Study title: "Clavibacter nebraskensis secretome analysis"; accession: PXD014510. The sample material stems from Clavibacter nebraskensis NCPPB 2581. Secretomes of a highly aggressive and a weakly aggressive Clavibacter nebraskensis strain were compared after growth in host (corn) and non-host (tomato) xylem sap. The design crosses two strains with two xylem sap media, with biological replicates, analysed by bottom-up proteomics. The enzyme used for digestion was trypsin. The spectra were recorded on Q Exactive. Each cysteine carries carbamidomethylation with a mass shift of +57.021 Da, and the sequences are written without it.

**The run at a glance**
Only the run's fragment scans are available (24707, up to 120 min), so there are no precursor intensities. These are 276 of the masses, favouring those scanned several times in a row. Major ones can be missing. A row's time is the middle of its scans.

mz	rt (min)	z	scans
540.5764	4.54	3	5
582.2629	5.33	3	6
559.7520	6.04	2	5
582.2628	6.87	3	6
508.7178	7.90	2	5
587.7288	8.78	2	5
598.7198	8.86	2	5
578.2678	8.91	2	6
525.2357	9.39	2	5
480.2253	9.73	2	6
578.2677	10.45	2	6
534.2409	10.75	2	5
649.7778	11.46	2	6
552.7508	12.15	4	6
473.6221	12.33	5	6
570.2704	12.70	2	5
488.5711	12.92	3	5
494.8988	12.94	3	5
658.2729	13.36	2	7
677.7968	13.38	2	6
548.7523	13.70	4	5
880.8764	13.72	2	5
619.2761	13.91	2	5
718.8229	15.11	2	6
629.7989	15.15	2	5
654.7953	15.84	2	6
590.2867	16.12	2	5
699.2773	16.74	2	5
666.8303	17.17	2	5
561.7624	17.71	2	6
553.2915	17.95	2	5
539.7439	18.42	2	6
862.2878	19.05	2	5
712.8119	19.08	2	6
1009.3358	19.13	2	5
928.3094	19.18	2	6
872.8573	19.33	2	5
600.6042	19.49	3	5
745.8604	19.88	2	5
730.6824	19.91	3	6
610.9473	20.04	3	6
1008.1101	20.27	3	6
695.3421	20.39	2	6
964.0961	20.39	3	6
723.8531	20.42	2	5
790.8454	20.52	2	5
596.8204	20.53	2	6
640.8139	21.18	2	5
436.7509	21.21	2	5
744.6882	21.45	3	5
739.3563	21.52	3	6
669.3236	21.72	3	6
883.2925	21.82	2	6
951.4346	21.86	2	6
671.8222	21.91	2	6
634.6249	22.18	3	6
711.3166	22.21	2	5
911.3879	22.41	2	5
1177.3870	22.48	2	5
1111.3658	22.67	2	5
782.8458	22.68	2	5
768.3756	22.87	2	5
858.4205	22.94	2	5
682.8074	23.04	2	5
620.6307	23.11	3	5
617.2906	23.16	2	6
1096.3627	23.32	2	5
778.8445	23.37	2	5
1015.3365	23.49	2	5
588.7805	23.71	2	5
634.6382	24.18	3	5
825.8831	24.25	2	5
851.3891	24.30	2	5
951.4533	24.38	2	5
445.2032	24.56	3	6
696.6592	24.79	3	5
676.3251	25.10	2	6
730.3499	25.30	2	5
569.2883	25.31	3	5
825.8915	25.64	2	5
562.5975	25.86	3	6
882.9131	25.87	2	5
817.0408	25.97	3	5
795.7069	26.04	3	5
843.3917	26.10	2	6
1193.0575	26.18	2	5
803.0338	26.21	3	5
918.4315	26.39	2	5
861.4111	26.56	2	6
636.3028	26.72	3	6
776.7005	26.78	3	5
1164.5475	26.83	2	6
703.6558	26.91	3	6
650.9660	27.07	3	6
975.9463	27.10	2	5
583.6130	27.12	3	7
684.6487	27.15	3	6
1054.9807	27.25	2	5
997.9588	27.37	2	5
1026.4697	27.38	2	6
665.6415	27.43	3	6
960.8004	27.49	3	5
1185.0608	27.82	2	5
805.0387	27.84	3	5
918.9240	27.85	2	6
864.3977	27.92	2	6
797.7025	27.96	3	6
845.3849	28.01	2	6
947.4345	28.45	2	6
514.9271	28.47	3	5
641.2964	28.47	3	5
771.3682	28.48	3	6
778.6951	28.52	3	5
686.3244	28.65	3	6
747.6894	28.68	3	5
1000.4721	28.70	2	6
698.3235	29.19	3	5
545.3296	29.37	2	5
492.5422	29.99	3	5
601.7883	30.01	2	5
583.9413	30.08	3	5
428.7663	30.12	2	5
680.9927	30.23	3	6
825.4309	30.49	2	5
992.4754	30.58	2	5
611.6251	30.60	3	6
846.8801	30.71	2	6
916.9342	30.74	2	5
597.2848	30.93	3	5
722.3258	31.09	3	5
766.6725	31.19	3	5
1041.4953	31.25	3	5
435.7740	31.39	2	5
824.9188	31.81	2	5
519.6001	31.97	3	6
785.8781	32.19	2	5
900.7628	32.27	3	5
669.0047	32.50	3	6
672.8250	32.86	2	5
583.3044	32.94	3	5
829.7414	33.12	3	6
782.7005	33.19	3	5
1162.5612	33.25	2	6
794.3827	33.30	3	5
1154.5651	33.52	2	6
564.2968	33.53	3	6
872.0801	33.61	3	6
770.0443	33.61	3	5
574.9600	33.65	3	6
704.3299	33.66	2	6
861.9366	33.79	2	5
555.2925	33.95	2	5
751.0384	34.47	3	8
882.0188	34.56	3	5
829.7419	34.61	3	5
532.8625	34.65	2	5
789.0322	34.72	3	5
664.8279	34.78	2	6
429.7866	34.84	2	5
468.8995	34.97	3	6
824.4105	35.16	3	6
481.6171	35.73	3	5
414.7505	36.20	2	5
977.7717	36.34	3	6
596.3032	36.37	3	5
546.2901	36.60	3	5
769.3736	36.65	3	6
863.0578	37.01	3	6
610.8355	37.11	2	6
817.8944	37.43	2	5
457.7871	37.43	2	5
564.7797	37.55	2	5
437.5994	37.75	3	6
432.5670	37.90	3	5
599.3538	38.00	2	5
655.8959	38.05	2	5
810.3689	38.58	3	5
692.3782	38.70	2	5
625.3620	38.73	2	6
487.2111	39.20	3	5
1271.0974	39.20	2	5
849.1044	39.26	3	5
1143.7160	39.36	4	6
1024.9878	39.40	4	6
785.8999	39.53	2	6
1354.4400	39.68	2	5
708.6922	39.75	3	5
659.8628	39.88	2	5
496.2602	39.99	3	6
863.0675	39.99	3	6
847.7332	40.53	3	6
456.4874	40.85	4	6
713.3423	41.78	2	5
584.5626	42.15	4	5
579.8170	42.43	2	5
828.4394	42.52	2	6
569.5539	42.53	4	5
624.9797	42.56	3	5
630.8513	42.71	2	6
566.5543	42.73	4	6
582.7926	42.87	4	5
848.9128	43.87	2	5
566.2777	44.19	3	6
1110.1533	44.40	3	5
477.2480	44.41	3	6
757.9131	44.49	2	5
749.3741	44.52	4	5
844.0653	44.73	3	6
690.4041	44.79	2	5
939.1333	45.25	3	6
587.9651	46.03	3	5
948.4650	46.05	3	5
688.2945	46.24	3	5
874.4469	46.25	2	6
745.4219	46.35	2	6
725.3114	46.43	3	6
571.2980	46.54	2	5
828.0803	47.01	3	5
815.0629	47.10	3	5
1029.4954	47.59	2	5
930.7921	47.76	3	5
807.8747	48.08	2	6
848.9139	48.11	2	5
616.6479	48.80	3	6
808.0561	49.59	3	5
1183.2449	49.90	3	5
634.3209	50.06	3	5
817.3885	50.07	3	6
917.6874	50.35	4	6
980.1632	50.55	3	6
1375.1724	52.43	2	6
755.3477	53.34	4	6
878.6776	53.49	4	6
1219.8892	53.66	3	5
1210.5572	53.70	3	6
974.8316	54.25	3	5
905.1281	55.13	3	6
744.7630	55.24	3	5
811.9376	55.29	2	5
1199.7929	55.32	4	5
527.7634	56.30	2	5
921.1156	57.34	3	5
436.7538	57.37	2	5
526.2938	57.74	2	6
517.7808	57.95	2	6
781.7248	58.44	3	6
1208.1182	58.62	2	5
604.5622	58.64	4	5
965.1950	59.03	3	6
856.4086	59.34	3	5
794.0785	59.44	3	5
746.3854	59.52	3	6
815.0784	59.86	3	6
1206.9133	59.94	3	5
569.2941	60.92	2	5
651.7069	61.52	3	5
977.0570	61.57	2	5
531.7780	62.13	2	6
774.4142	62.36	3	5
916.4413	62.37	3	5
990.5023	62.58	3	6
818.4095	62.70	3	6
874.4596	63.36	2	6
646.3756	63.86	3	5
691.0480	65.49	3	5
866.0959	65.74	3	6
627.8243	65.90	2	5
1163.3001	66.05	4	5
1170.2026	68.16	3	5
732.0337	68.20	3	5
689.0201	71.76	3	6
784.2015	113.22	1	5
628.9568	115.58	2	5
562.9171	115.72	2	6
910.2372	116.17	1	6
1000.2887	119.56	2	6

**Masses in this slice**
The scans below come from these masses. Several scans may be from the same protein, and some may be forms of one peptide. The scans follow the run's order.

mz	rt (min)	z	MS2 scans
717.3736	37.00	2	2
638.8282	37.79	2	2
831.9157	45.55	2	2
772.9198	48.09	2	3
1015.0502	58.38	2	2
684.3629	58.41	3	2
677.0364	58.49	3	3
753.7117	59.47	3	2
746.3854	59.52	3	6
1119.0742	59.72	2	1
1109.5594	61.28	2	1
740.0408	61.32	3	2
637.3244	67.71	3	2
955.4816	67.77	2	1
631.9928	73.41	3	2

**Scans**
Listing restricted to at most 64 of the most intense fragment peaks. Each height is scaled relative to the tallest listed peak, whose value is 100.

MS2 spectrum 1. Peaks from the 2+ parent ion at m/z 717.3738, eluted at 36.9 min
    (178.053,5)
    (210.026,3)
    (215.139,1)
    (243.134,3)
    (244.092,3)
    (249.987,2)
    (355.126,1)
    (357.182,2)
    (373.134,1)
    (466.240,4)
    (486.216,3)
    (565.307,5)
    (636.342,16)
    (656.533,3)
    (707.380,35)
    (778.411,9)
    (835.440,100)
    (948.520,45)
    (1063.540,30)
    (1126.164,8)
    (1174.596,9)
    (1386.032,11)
Match: IEQDLGAAAVYAGR, 99%
Source protein: Enolase (eno, A0AAI8ZJK3)
Fragment ions: 215.139 a2, 243.134 b2, 244.092 QD internal, 355.126 EQD-H2O internal, 373.134 EQD internal, 466.240 y4, 486.216 b4, 565.307 y5, 636.342 y6, 707.380 y7, 778.411 y8, 835.440 y9, 948.520 y10, 1063.540 y11, 1174.596 y12-NH3

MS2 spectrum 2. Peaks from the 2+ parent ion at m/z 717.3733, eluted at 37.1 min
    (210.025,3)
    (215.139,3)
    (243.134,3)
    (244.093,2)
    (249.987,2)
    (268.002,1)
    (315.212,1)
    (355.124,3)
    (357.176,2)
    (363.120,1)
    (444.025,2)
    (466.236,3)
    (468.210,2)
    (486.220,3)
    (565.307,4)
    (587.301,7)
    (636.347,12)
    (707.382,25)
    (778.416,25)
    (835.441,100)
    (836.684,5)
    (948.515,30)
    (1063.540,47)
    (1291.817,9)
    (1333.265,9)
Same precursor as scan 1 and at about the same time. The peaks in common include scan 1's y4, y5, y6, y7, y8, y9, y10 and y11.
Match: IEQDLGAAAVYAGR, 99%
Source protein: Enolase (eno, A0AAI8ZJK3)
Fragment ions: 215.139 a2, 243.134 b2, 244.093 QD internal, 357.176 QDL internal, 466.236 y4, 468.210 b4-H2O, 486.220 b4, 565.307 y5, 587.301 y12-H2O²⁺, 636.347 y6, 707.382 y7, 778.416 y8, 835.441 y9, 948.515 y10, 1063.540 y11

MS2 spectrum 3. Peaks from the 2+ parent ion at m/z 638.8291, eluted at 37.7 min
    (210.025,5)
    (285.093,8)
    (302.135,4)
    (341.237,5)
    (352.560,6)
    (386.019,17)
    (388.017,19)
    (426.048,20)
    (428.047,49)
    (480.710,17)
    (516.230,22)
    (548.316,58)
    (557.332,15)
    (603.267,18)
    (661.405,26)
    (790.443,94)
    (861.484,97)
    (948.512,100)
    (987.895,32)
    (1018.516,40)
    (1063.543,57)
Match: AAADSAELPLYR, 99%
Source protein: Enolase (eno, A0AAI8ZJK3)
Fragment ions: 548.316 y4, 661.405 y5, 790.443 y6, 861.484 y7, 948.512 y8, 1063.543 y9

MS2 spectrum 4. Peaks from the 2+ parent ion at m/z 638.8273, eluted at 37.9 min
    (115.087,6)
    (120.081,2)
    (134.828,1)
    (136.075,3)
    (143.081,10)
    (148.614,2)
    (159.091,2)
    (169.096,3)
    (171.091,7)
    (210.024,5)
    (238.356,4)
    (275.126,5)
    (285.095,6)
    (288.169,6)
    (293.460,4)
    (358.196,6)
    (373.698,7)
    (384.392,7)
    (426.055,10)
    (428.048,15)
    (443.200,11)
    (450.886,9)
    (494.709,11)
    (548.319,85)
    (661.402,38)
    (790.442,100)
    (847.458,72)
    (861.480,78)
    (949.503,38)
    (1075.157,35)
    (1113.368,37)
The same precursor as scan 3 and at about the same time. Recurring here: scan 3's y4, y5, y6 and y7.
Match: AAADSAELPLYR, 90%
Source protein: Enolase (eno, A0AAI8ZJK3)
Fragment ions: 115.087 a2, 136.075 immonium Y, 143.081 b2, 548.319 y4, 661.402 y5, 790.442 y6, 861.480 y7

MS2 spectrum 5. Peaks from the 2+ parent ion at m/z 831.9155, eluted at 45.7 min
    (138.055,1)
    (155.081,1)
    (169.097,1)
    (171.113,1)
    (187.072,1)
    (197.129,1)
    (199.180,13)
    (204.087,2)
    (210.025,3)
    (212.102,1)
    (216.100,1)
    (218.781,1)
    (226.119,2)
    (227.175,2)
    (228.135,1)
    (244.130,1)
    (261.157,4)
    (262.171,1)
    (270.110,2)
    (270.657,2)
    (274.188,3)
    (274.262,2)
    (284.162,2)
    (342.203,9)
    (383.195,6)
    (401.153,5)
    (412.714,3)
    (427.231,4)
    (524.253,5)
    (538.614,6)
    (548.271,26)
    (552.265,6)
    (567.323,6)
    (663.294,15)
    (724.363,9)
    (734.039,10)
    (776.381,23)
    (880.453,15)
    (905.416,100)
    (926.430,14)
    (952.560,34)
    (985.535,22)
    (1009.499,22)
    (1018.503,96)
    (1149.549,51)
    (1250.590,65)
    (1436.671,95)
Match: IIDATMIELDGTENK, 99%
Source protein: Enolase (eno, A0AAI8ZJK3)
Fragment ions: 187.072 DA internal, 199.180 a2, 227.175 b2, 244.130 y2-NH3, 261.157 y2, 342.203 b3, 548.271 y5, 663.294 y6, 776.381 y7, 905.416 y8, 1018.503 y9, 1149.549 y10, 1250.590 y11, 1436.671 y13

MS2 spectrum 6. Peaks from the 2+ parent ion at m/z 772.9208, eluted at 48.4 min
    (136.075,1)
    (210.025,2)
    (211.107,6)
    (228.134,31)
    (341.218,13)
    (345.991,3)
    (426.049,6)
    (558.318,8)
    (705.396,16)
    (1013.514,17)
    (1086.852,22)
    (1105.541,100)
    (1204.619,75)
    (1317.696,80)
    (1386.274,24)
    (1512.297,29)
Match: VQIVGDDLFVTNPK, 90%
Source protein: Enolase (eno, A0AAI8ZJK3)
Fragment ions: 211.107 b2-NH3, 228.134 b2, 341.218 b3, 558.318 y5, 705.396 y6, 1105.541 y10, 1204.619 y11, 1317.696 y12

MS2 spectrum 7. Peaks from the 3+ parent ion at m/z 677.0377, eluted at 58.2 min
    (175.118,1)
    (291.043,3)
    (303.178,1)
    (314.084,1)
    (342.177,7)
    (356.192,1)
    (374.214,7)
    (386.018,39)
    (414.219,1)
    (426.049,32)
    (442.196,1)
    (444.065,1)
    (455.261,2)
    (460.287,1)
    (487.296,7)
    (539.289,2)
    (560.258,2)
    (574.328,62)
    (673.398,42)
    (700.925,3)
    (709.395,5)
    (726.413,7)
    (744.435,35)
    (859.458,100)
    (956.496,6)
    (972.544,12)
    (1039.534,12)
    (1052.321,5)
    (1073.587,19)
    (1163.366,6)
Match: VNQIGTLTETLDAVSLAQR, 99%
Source protein: Enolase (eno, A0AAI8ZJK3)
Fragment ions: 175.118 y1, 303.178 y2, 342.177 b3, 356.192 NQI internal, 374.214 y3, 455.261 b4, 487.296 y4, 574.328 y5, 673.398 y6, 709.395 b7-NH3, 726.413 b7, 744.435 y7, 859.458 y8, 956.496 b9, 972.544 y9, 1039.534 b10-H2O, 1073.587 y10

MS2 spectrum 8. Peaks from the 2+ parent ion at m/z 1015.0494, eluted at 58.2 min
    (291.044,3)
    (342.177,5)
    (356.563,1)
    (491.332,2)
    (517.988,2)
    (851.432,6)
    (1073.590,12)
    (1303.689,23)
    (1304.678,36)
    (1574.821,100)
Match: VNQIGTLTETLDAVSLAQR, 60%
Source protein: Enolase (eno, A0AAI8ZJK3), if the peptide is right
Fragment ions: 342.177 b3, 1073.590 y10, 1303.689 y12, 1574.821 y15

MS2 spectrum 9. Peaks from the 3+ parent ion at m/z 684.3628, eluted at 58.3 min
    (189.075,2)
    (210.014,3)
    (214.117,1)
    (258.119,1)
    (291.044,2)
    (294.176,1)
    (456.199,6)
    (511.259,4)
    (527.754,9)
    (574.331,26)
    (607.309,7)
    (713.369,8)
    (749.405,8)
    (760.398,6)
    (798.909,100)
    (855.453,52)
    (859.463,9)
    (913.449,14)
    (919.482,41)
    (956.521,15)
Match: VNQIGTLTETLDAVSLAQR and a sodium ion in place of a proton (+21.982 Da), position not fixed by the fragments, 40%
Source protein: Enolase (eno, A0AAI8ZJK3), if the peptide is right
Fragment ions: 214.117 b2, 574.331 y5, 798.909 y15²⁺, 855.453 y16²⁺, 919.482 y17²⁺, 956.521 b9

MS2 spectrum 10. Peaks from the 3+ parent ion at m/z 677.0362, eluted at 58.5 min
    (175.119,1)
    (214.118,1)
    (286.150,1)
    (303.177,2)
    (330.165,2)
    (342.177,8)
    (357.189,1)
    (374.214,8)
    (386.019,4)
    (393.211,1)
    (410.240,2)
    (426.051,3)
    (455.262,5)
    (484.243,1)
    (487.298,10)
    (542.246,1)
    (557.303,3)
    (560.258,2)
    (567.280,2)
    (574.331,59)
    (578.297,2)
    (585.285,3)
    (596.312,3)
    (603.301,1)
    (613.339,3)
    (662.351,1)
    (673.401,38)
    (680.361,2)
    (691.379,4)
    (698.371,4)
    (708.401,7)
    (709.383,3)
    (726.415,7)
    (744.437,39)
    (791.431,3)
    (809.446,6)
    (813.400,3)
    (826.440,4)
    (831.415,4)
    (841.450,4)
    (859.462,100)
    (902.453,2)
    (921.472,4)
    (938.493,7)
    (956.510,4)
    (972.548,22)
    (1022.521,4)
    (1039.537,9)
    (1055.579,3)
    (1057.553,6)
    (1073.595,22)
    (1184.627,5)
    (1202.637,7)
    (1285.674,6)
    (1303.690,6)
The same precursor as scan 7 and at about the same time. The peaks in common include scan 7's y3, y4, y5, y6, y7, y8, y9 and y10.
Match: VNQIGTLTETLDAVSLAQR, 99%
Source protein: Enolase (eno, A0AAI8ZJK3)
Fragment ions: 175.119 y1, 214.118 b2, 286.150 y2-NH3, 303.177 y2, 330.165 TLD internal, 342.177 b3, 357.189 y3-NH3, 374.214 y3, 455.262 b4, 487.298 y4, 557.303 y5-NH3, 574.331 y5, 673.401 y6, 708.401 b7-H2O, 709.383 b7-NH3, 726.415 b7, 744.437 y7, 809.446 b8-H2O, 841.450 y8-H2O, 859.462 y8, 938.493 b9-H2O, 956.510 b9, 972.548 y9, 1039.537 b10-H2O, 1055.579 y10-H2O, 1057.553 b10, 1073.595 y10, 1184.627 y11-H2O, 1202.637 y11, 1285.674 b12, 1303.690 y12

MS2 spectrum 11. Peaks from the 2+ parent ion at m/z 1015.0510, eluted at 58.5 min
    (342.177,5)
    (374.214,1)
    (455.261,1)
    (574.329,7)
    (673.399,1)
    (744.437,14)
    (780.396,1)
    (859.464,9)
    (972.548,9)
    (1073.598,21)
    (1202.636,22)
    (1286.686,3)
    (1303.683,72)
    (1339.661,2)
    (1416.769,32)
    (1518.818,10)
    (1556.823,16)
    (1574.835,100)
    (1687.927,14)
Same neutral mass as scan 10, in a different charge state and at about the same time. Shared peaks include that scan's y5, y6, y7, y8, y9, y10, y11 and y12.
Match: VNQIGTLTETLDAVSLAQR, 99%
Source protein: Enolase (eno, A0AAI8ZJK3)
Fragment ions: 342.177 b3, 374.214 y3, 455.261 b4, 574.329 y5, 673.399 y6, 744.437 y7, 859.464 y8, 972.548 y9, 1073.598 y10, 1202.636 y11, 1303.683 y12, 1416.769 y13, 1556.823 y15-H2O, 1574.835 y15, 1687.927 y16

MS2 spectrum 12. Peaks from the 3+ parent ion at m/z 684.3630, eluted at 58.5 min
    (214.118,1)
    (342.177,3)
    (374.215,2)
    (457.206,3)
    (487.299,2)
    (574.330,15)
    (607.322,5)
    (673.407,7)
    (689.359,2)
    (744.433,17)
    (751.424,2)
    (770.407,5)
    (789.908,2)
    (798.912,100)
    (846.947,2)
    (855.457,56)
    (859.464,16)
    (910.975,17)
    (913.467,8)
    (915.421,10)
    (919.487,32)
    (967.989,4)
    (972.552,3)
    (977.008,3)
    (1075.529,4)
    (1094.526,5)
Compared with scan 7, the neutral mass is about 21.98 Da heavier. The peaks in common include scan 7's b3, y3, y4, y5, y6, y7, y8 and y9.
Match: VNQIGTLTETLDAVSLAQR + a sodium ion in place of a proton (+21.982 Da) (site open), 90%
Source protein: Enolase (eno, A0AAI8ZJK3)
Fragment ions: 214.118 b2, 342.177 b3, 374.215 y3, 487.299 y4, 574.330 y5, 673.407 y6, 744.433 y7, 770.407 y14²⁺, 789.908 y15-H2O²⁺, 798.912 y15²⁺, 846.947 y16-NH3²⁺, 855.457 y16²⁺, 859.464 y8, 910.975 y17-NH3²⁺, 919.487 y17²⁺, 967.989 y18-NH3²⁺, 972.552 y9

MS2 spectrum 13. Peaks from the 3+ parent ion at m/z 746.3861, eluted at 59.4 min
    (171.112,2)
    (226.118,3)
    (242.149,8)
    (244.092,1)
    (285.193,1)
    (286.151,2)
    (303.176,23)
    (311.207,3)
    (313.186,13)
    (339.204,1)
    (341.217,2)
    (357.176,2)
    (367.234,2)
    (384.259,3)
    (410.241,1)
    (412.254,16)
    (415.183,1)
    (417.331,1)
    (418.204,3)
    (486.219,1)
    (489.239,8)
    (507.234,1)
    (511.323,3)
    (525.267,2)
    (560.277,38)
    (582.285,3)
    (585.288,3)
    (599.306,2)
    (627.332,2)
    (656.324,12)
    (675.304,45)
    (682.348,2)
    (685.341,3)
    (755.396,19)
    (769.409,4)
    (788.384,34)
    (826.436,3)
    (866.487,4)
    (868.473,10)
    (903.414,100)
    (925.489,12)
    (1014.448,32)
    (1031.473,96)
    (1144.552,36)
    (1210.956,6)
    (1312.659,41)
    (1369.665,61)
Match: AVAAVVDEIGPAIQDLDAADQR, 99%
Source protein: Enolase (eno, A0AAI8ZJK3)
Fragment ions: 171.112 b2, 226.118 GPA internal, 242.149 b3, 244.092 QD internal, 285.193 a4, 286.151 y2-NH3, 303.176 y2, 313.186 b4, 339.204 IGPA internal, 341.217 VAAV internal, 357.176 IQD internal, 384.259 a5, 410.241 PAIQ internal, 412.254 b5, 415.183 DEIG internal, 418.204 y3, 489.239 y4, 507.234 y9-H2O²⁺, 511.323 b6, 525.267 PAIQD internal, 560.277 y5, 675.304 y6, 685.341 y13²⁺, 755.396 b8, 788.384 y7, 868.473 b9, 903.414 y8, 925.489 b10, 1014.448 y9-NH3, 1031.473 y9, 1144.552 y10, 1369.665 y13

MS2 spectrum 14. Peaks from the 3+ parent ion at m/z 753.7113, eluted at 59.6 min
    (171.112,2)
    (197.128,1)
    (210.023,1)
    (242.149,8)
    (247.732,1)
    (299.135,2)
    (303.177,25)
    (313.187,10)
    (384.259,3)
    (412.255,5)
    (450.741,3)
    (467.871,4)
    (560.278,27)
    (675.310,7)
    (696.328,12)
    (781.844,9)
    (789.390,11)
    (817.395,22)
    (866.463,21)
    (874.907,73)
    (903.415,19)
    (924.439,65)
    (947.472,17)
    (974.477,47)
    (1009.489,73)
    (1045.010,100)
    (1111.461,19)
Relative to scan 13, the neutral mass is about 21.98 Da heavier. Recurring here: that scan's b2, b3, b4, b5, y2, y5, y6 and y8. Shifted by that mass: scan 13's b10 to 947.472.
Match: AVAAVVDEIGPAIQDLDAADQR and a sodium ion in place of a proton (+21.982 Da), position not fixed by the fragments, 90%
Source protein: Enolase (eno, A0AAI8ZJK3)
Fragment ions: 171.112 b2, 242.149 b3, 303.177 y2, 313.187 b4, 384.259 a5, 412.255 b5, 560.278 y5, 675.310 y6, 817.395 y15²⁺, 874.907 y16²⁺, 903.415 y8, 924.439 y17²⁺, 947.472 b10, 1009.489 y19²⁺, 1045.010 y20²⁺

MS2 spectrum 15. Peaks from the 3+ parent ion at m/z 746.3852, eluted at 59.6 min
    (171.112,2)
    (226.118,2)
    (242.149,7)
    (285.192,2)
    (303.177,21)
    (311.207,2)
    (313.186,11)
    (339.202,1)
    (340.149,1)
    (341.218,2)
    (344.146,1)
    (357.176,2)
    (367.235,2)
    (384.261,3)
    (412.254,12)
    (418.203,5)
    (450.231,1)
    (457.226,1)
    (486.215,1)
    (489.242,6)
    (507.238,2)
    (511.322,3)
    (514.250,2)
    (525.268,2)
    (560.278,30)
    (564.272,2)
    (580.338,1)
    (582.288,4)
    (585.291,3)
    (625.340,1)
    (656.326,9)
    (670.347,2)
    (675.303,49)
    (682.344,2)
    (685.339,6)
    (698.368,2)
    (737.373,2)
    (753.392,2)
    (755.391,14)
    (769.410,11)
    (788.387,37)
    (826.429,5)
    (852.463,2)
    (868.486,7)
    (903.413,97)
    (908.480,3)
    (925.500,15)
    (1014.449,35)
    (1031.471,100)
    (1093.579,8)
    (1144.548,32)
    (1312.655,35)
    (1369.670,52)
The same precursor as scan 13 and at about the same time. The peaks in common include that scan's y5, y6, y7, y8, y9, y10, y13 and y13²⁺.
Match: AVAAVVDEIGPAIQDLDAADQR, 99%
Source protein: Enolase (eno, A0AAI8ZJK3)
Fragment ions: 171.112 b2, 226.118 GPA internal, 242.149 b3, 285.192 a4, 303.177 y2, 313.186 b4, 339.202 IGPA internal, 341.218 VAAV internal, 344.146 VDE internal, 357.176 IQD internal, 384.261 a5, 412.254 b5, 418.203 y3, 457.226 VDEI internal, 489.242 y4, 507.238 y9-H2O²⁺, 511.322 b6, 525.268 PAIQD internal, 560.278 y5, 564.272 y10-NH3²⁺, 675.303 y6, 685.339 y13²⁺, 755.391 b8, 788.387 y7, 903.413 y8, 925.500 b10, 1014.449 y9-NH3, 1031.471 y9, 1093.579 b12, 1144.548 y10, 1312.655 y12, 1369.670 y13

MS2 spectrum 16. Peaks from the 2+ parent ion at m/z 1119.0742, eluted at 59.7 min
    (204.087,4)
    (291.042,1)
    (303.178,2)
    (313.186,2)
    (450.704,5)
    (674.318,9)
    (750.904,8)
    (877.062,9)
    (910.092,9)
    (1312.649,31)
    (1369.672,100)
Same neutral mass as scan 15, at another charge and at about the same time. The peaks in common include scan 15's b4, y2, y12 and y13.
Match: AVAAVVDEIGPAIQDLDAADQR, 60%
Source protein: Enolase (eno, A0AAI8ZJK3), if the peptide is right
Fragment ions: 303.178 y2, 313.186 b4, 1312.649 y12, 1369.672 y13

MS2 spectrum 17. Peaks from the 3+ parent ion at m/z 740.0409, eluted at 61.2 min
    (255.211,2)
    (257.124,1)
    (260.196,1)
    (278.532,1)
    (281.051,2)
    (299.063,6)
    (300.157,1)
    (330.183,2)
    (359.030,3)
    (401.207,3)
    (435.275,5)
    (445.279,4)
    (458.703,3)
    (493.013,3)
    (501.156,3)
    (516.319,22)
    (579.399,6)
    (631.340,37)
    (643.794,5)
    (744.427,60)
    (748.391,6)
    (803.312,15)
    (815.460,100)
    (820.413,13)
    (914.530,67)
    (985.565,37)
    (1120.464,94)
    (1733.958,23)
Match: SGETEDTTIADLAVALDAGQIK, 90%
Source protein: Enolase (eno, A0AAI8ZJK3)
Fragment ions: 257.124 AGQ internal, 260.196 y2, 300.157 IAD internal, 445.279 y4, 516.319 y5, 631.340 y6, 744.427 y7, 803.312 b8-H2O, 815.460 y8, 914.530 y9, 985.565 y10, 1120.464 b11

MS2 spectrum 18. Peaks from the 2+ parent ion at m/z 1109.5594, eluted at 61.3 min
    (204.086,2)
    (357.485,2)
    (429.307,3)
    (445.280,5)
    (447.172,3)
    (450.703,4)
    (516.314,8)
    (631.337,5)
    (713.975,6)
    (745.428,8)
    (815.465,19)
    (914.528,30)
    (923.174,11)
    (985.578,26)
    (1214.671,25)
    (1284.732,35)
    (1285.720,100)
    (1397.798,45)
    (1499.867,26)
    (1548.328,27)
Same neutral mass as scan 17, at another charge and at about the same time. The peaks in common include that scan's y4, y5, y6, y8, y9 and y10.
Match: SGETEDTTIADLAVALDAGQIK, 90%
Source protein: Enolase (eno, A0AAI8ZJK3)
Fragment ions: 445.280 y4, 447.172 TEDT internal, 516.314 y5, 631.337 y6, 815.465 y8, 914.528 y9, 985.578 y10, 1284.732 y13, 1397.798 y14

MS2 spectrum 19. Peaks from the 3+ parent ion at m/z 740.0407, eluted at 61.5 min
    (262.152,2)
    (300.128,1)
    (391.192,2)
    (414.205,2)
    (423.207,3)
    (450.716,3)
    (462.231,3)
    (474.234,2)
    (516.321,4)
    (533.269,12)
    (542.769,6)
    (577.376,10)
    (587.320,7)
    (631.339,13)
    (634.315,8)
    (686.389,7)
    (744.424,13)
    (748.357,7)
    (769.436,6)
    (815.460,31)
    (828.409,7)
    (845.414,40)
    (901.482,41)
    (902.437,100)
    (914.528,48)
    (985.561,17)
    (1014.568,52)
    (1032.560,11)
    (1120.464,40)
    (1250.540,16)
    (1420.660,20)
The same precursor as scan 17 and at about the same time. Shared peaks include scan 17's b11, y6, y7, y8, y9 and y10.
Match: SGETEDTTIADLAVALDAGQIK, 90%
Source protein: Enolase (eno, A0AAI8ZJK3)
Fragment ions: 631.339 y6, 744.424 y7, 815.460 y8, 914.528 y9, 985.561 y10, 1120.464 b11
Likely interfering peptide: VPGYGVITNIINGQFECGMGPNTAAESR (4+, m/z 738.85): 262.152 y2, 391.192 y3, 462.231 y4, 474.234 b5, 533.269 y5, 634.315 y6, 686.389 b7, 748.357 y7, 845.414 y8, 901.482 b9, 902.437 y9

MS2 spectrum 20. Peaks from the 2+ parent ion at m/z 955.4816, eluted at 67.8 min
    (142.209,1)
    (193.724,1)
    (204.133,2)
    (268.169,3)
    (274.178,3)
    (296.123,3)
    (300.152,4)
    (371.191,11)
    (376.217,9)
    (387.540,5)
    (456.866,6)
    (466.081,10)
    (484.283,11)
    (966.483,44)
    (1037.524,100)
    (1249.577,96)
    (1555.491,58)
Match: AALDLLM[+15.9949]EAIDSAGFTAGK, 90%
Source protein: Enolase (eno, A0AAI8ZJK3)
Fragment ions: 204.133 y2, 300.152 ALD internal, 371.191 b4, 376.217 y4, 966.483 y10, 1037.524 y11

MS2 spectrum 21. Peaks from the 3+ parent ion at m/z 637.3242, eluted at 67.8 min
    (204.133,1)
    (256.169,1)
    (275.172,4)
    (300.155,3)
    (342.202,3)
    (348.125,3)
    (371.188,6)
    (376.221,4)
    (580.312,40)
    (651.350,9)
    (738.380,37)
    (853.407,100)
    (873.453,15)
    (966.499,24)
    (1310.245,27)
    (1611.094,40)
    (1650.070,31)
The same neutral mass as scan 20, at another charge and at about the same time. Recurring here: scan 20's b4, y2, y4 and y10.
Match: AALDLLM[+15.9949]EAIDSAGFTAGK, 99%
Source protein: Enolase (eno, A0AAI8ZJK3)
Fragment ions: 204.133 y2, 256.169 b3, 275.172 y3, 300.155 ALD internal, 342.202 LDL internal, 348.125 M[+15.9949]EA internal, 371.188 b4, 376.221 y4, 580.312 y6, 651.350 y7, 738.380 y8, 853.407 y9, 873.453 b8, 966.499 y10

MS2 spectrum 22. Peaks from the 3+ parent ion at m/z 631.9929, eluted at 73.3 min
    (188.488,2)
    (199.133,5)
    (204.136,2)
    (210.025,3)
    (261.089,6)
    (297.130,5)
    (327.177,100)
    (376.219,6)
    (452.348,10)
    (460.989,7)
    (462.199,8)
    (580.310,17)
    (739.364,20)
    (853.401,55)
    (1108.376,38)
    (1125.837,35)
Relative to scan 21, this peptide measures about 15.99 Da lighter. Shared peaks include scan 21's y2, y4, y6 and y9.
Match: AALDLLMEAIDSAGFTAGK, 60%
Source protein: Enolase (eno, A0AAI8ZJK3), if the peptide is right
Fragment ions: 204.136 y2, 376.219 y4, 580.310 y6, 853.401 y9

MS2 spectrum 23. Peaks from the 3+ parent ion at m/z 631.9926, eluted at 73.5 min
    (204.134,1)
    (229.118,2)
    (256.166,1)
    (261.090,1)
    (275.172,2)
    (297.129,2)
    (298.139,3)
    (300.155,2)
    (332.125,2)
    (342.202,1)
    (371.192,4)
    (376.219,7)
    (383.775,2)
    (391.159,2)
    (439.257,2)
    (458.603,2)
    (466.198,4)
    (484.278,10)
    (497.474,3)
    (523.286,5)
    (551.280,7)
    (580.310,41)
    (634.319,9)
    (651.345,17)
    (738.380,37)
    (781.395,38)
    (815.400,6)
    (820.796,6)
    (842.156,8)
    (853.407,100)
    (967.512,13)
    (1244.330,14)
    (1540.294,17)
Against scan 20, the neutral mass is about 15.99 Da lighter. The peaks in common include that scan's b4, y2 and y4.
Match: AALDLLMEAIDSAGFTAGK, 99%
Source protein: Enolase (eno, A0AAI8ZJK3)
Fragment ions: 204.134 y2, 229.118 LD internal, 256.166 b3, 261.090 ME internal, 275.172 y3, 300.155 ALD internal, 342.202 LDL internal, 371.192 b4, 376.219 y4, 484.278 b5, 523.286 y5, 580.310 y6, 634.319 y7-NH3, 651.345 y7, 738.380 y8, 853.407 y9

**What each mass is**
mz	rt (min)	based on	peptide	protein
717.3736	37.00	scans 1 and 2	IEQDLGAAAVYAGR	eno
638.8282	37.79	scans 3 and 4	AAADSAELPLYR	eno
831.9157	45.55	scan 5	IIDATMIELDGTENK	eno
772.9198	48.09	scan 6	VQIVGDDLFVTNPK	eno
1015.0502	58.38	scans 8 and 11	VNQIGTLTETLDAVSLAQR	eno
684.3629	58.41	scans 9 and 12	VNQIGTLTETLDAVSLAQR + a sodium ion in place of a proton (+21.982 Da) (site open)	eno
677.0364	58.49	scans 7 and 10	VNQIGTLTETLDAVSLAQR	eno
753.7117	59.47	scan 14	AVAAVVDEIGPAIQDLDAADQR + a sodium ion in place of a proton (+21.982 Da) (site open)	eno
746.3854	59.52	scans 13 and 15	AVAAVVDEIGPAIQDLDAADQR	eno
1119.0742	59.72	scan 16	AVAAVVDEIGPAIQDLDAADQR (uncertain)	eno, if the peptide is right
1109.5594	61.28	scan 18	SGETEDTTIADLAVALDAGQIK	eno
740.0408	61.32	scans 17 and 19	SGETEDTTIADLAVALDAGQIK	eno
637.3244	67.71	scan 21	AALDLLM[+15.9949]EAIDSAGFTAGK	eno
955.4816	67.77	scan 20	AALDLLM[+15.9949]EAIDSAGFTAGK	eno
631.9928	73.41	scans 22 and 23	AALDLLMEAIDSAGFTAGK	eno

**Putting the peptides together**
- Scans 1, 2, 3, 4, 5, 6, 7, 10, 11, 12, 13, 14, 15, 17, 18, 19, 20, 21 and 23: 8 peptides of Enolase (eno, A0AAI8ZJK3). These scans cover residues 67-103, 121-132, 217-235, 305-318, 336-354, 365-386 and 405-418 of its 426 residues. Scans 8, 9, 16 and 22 may belong here too.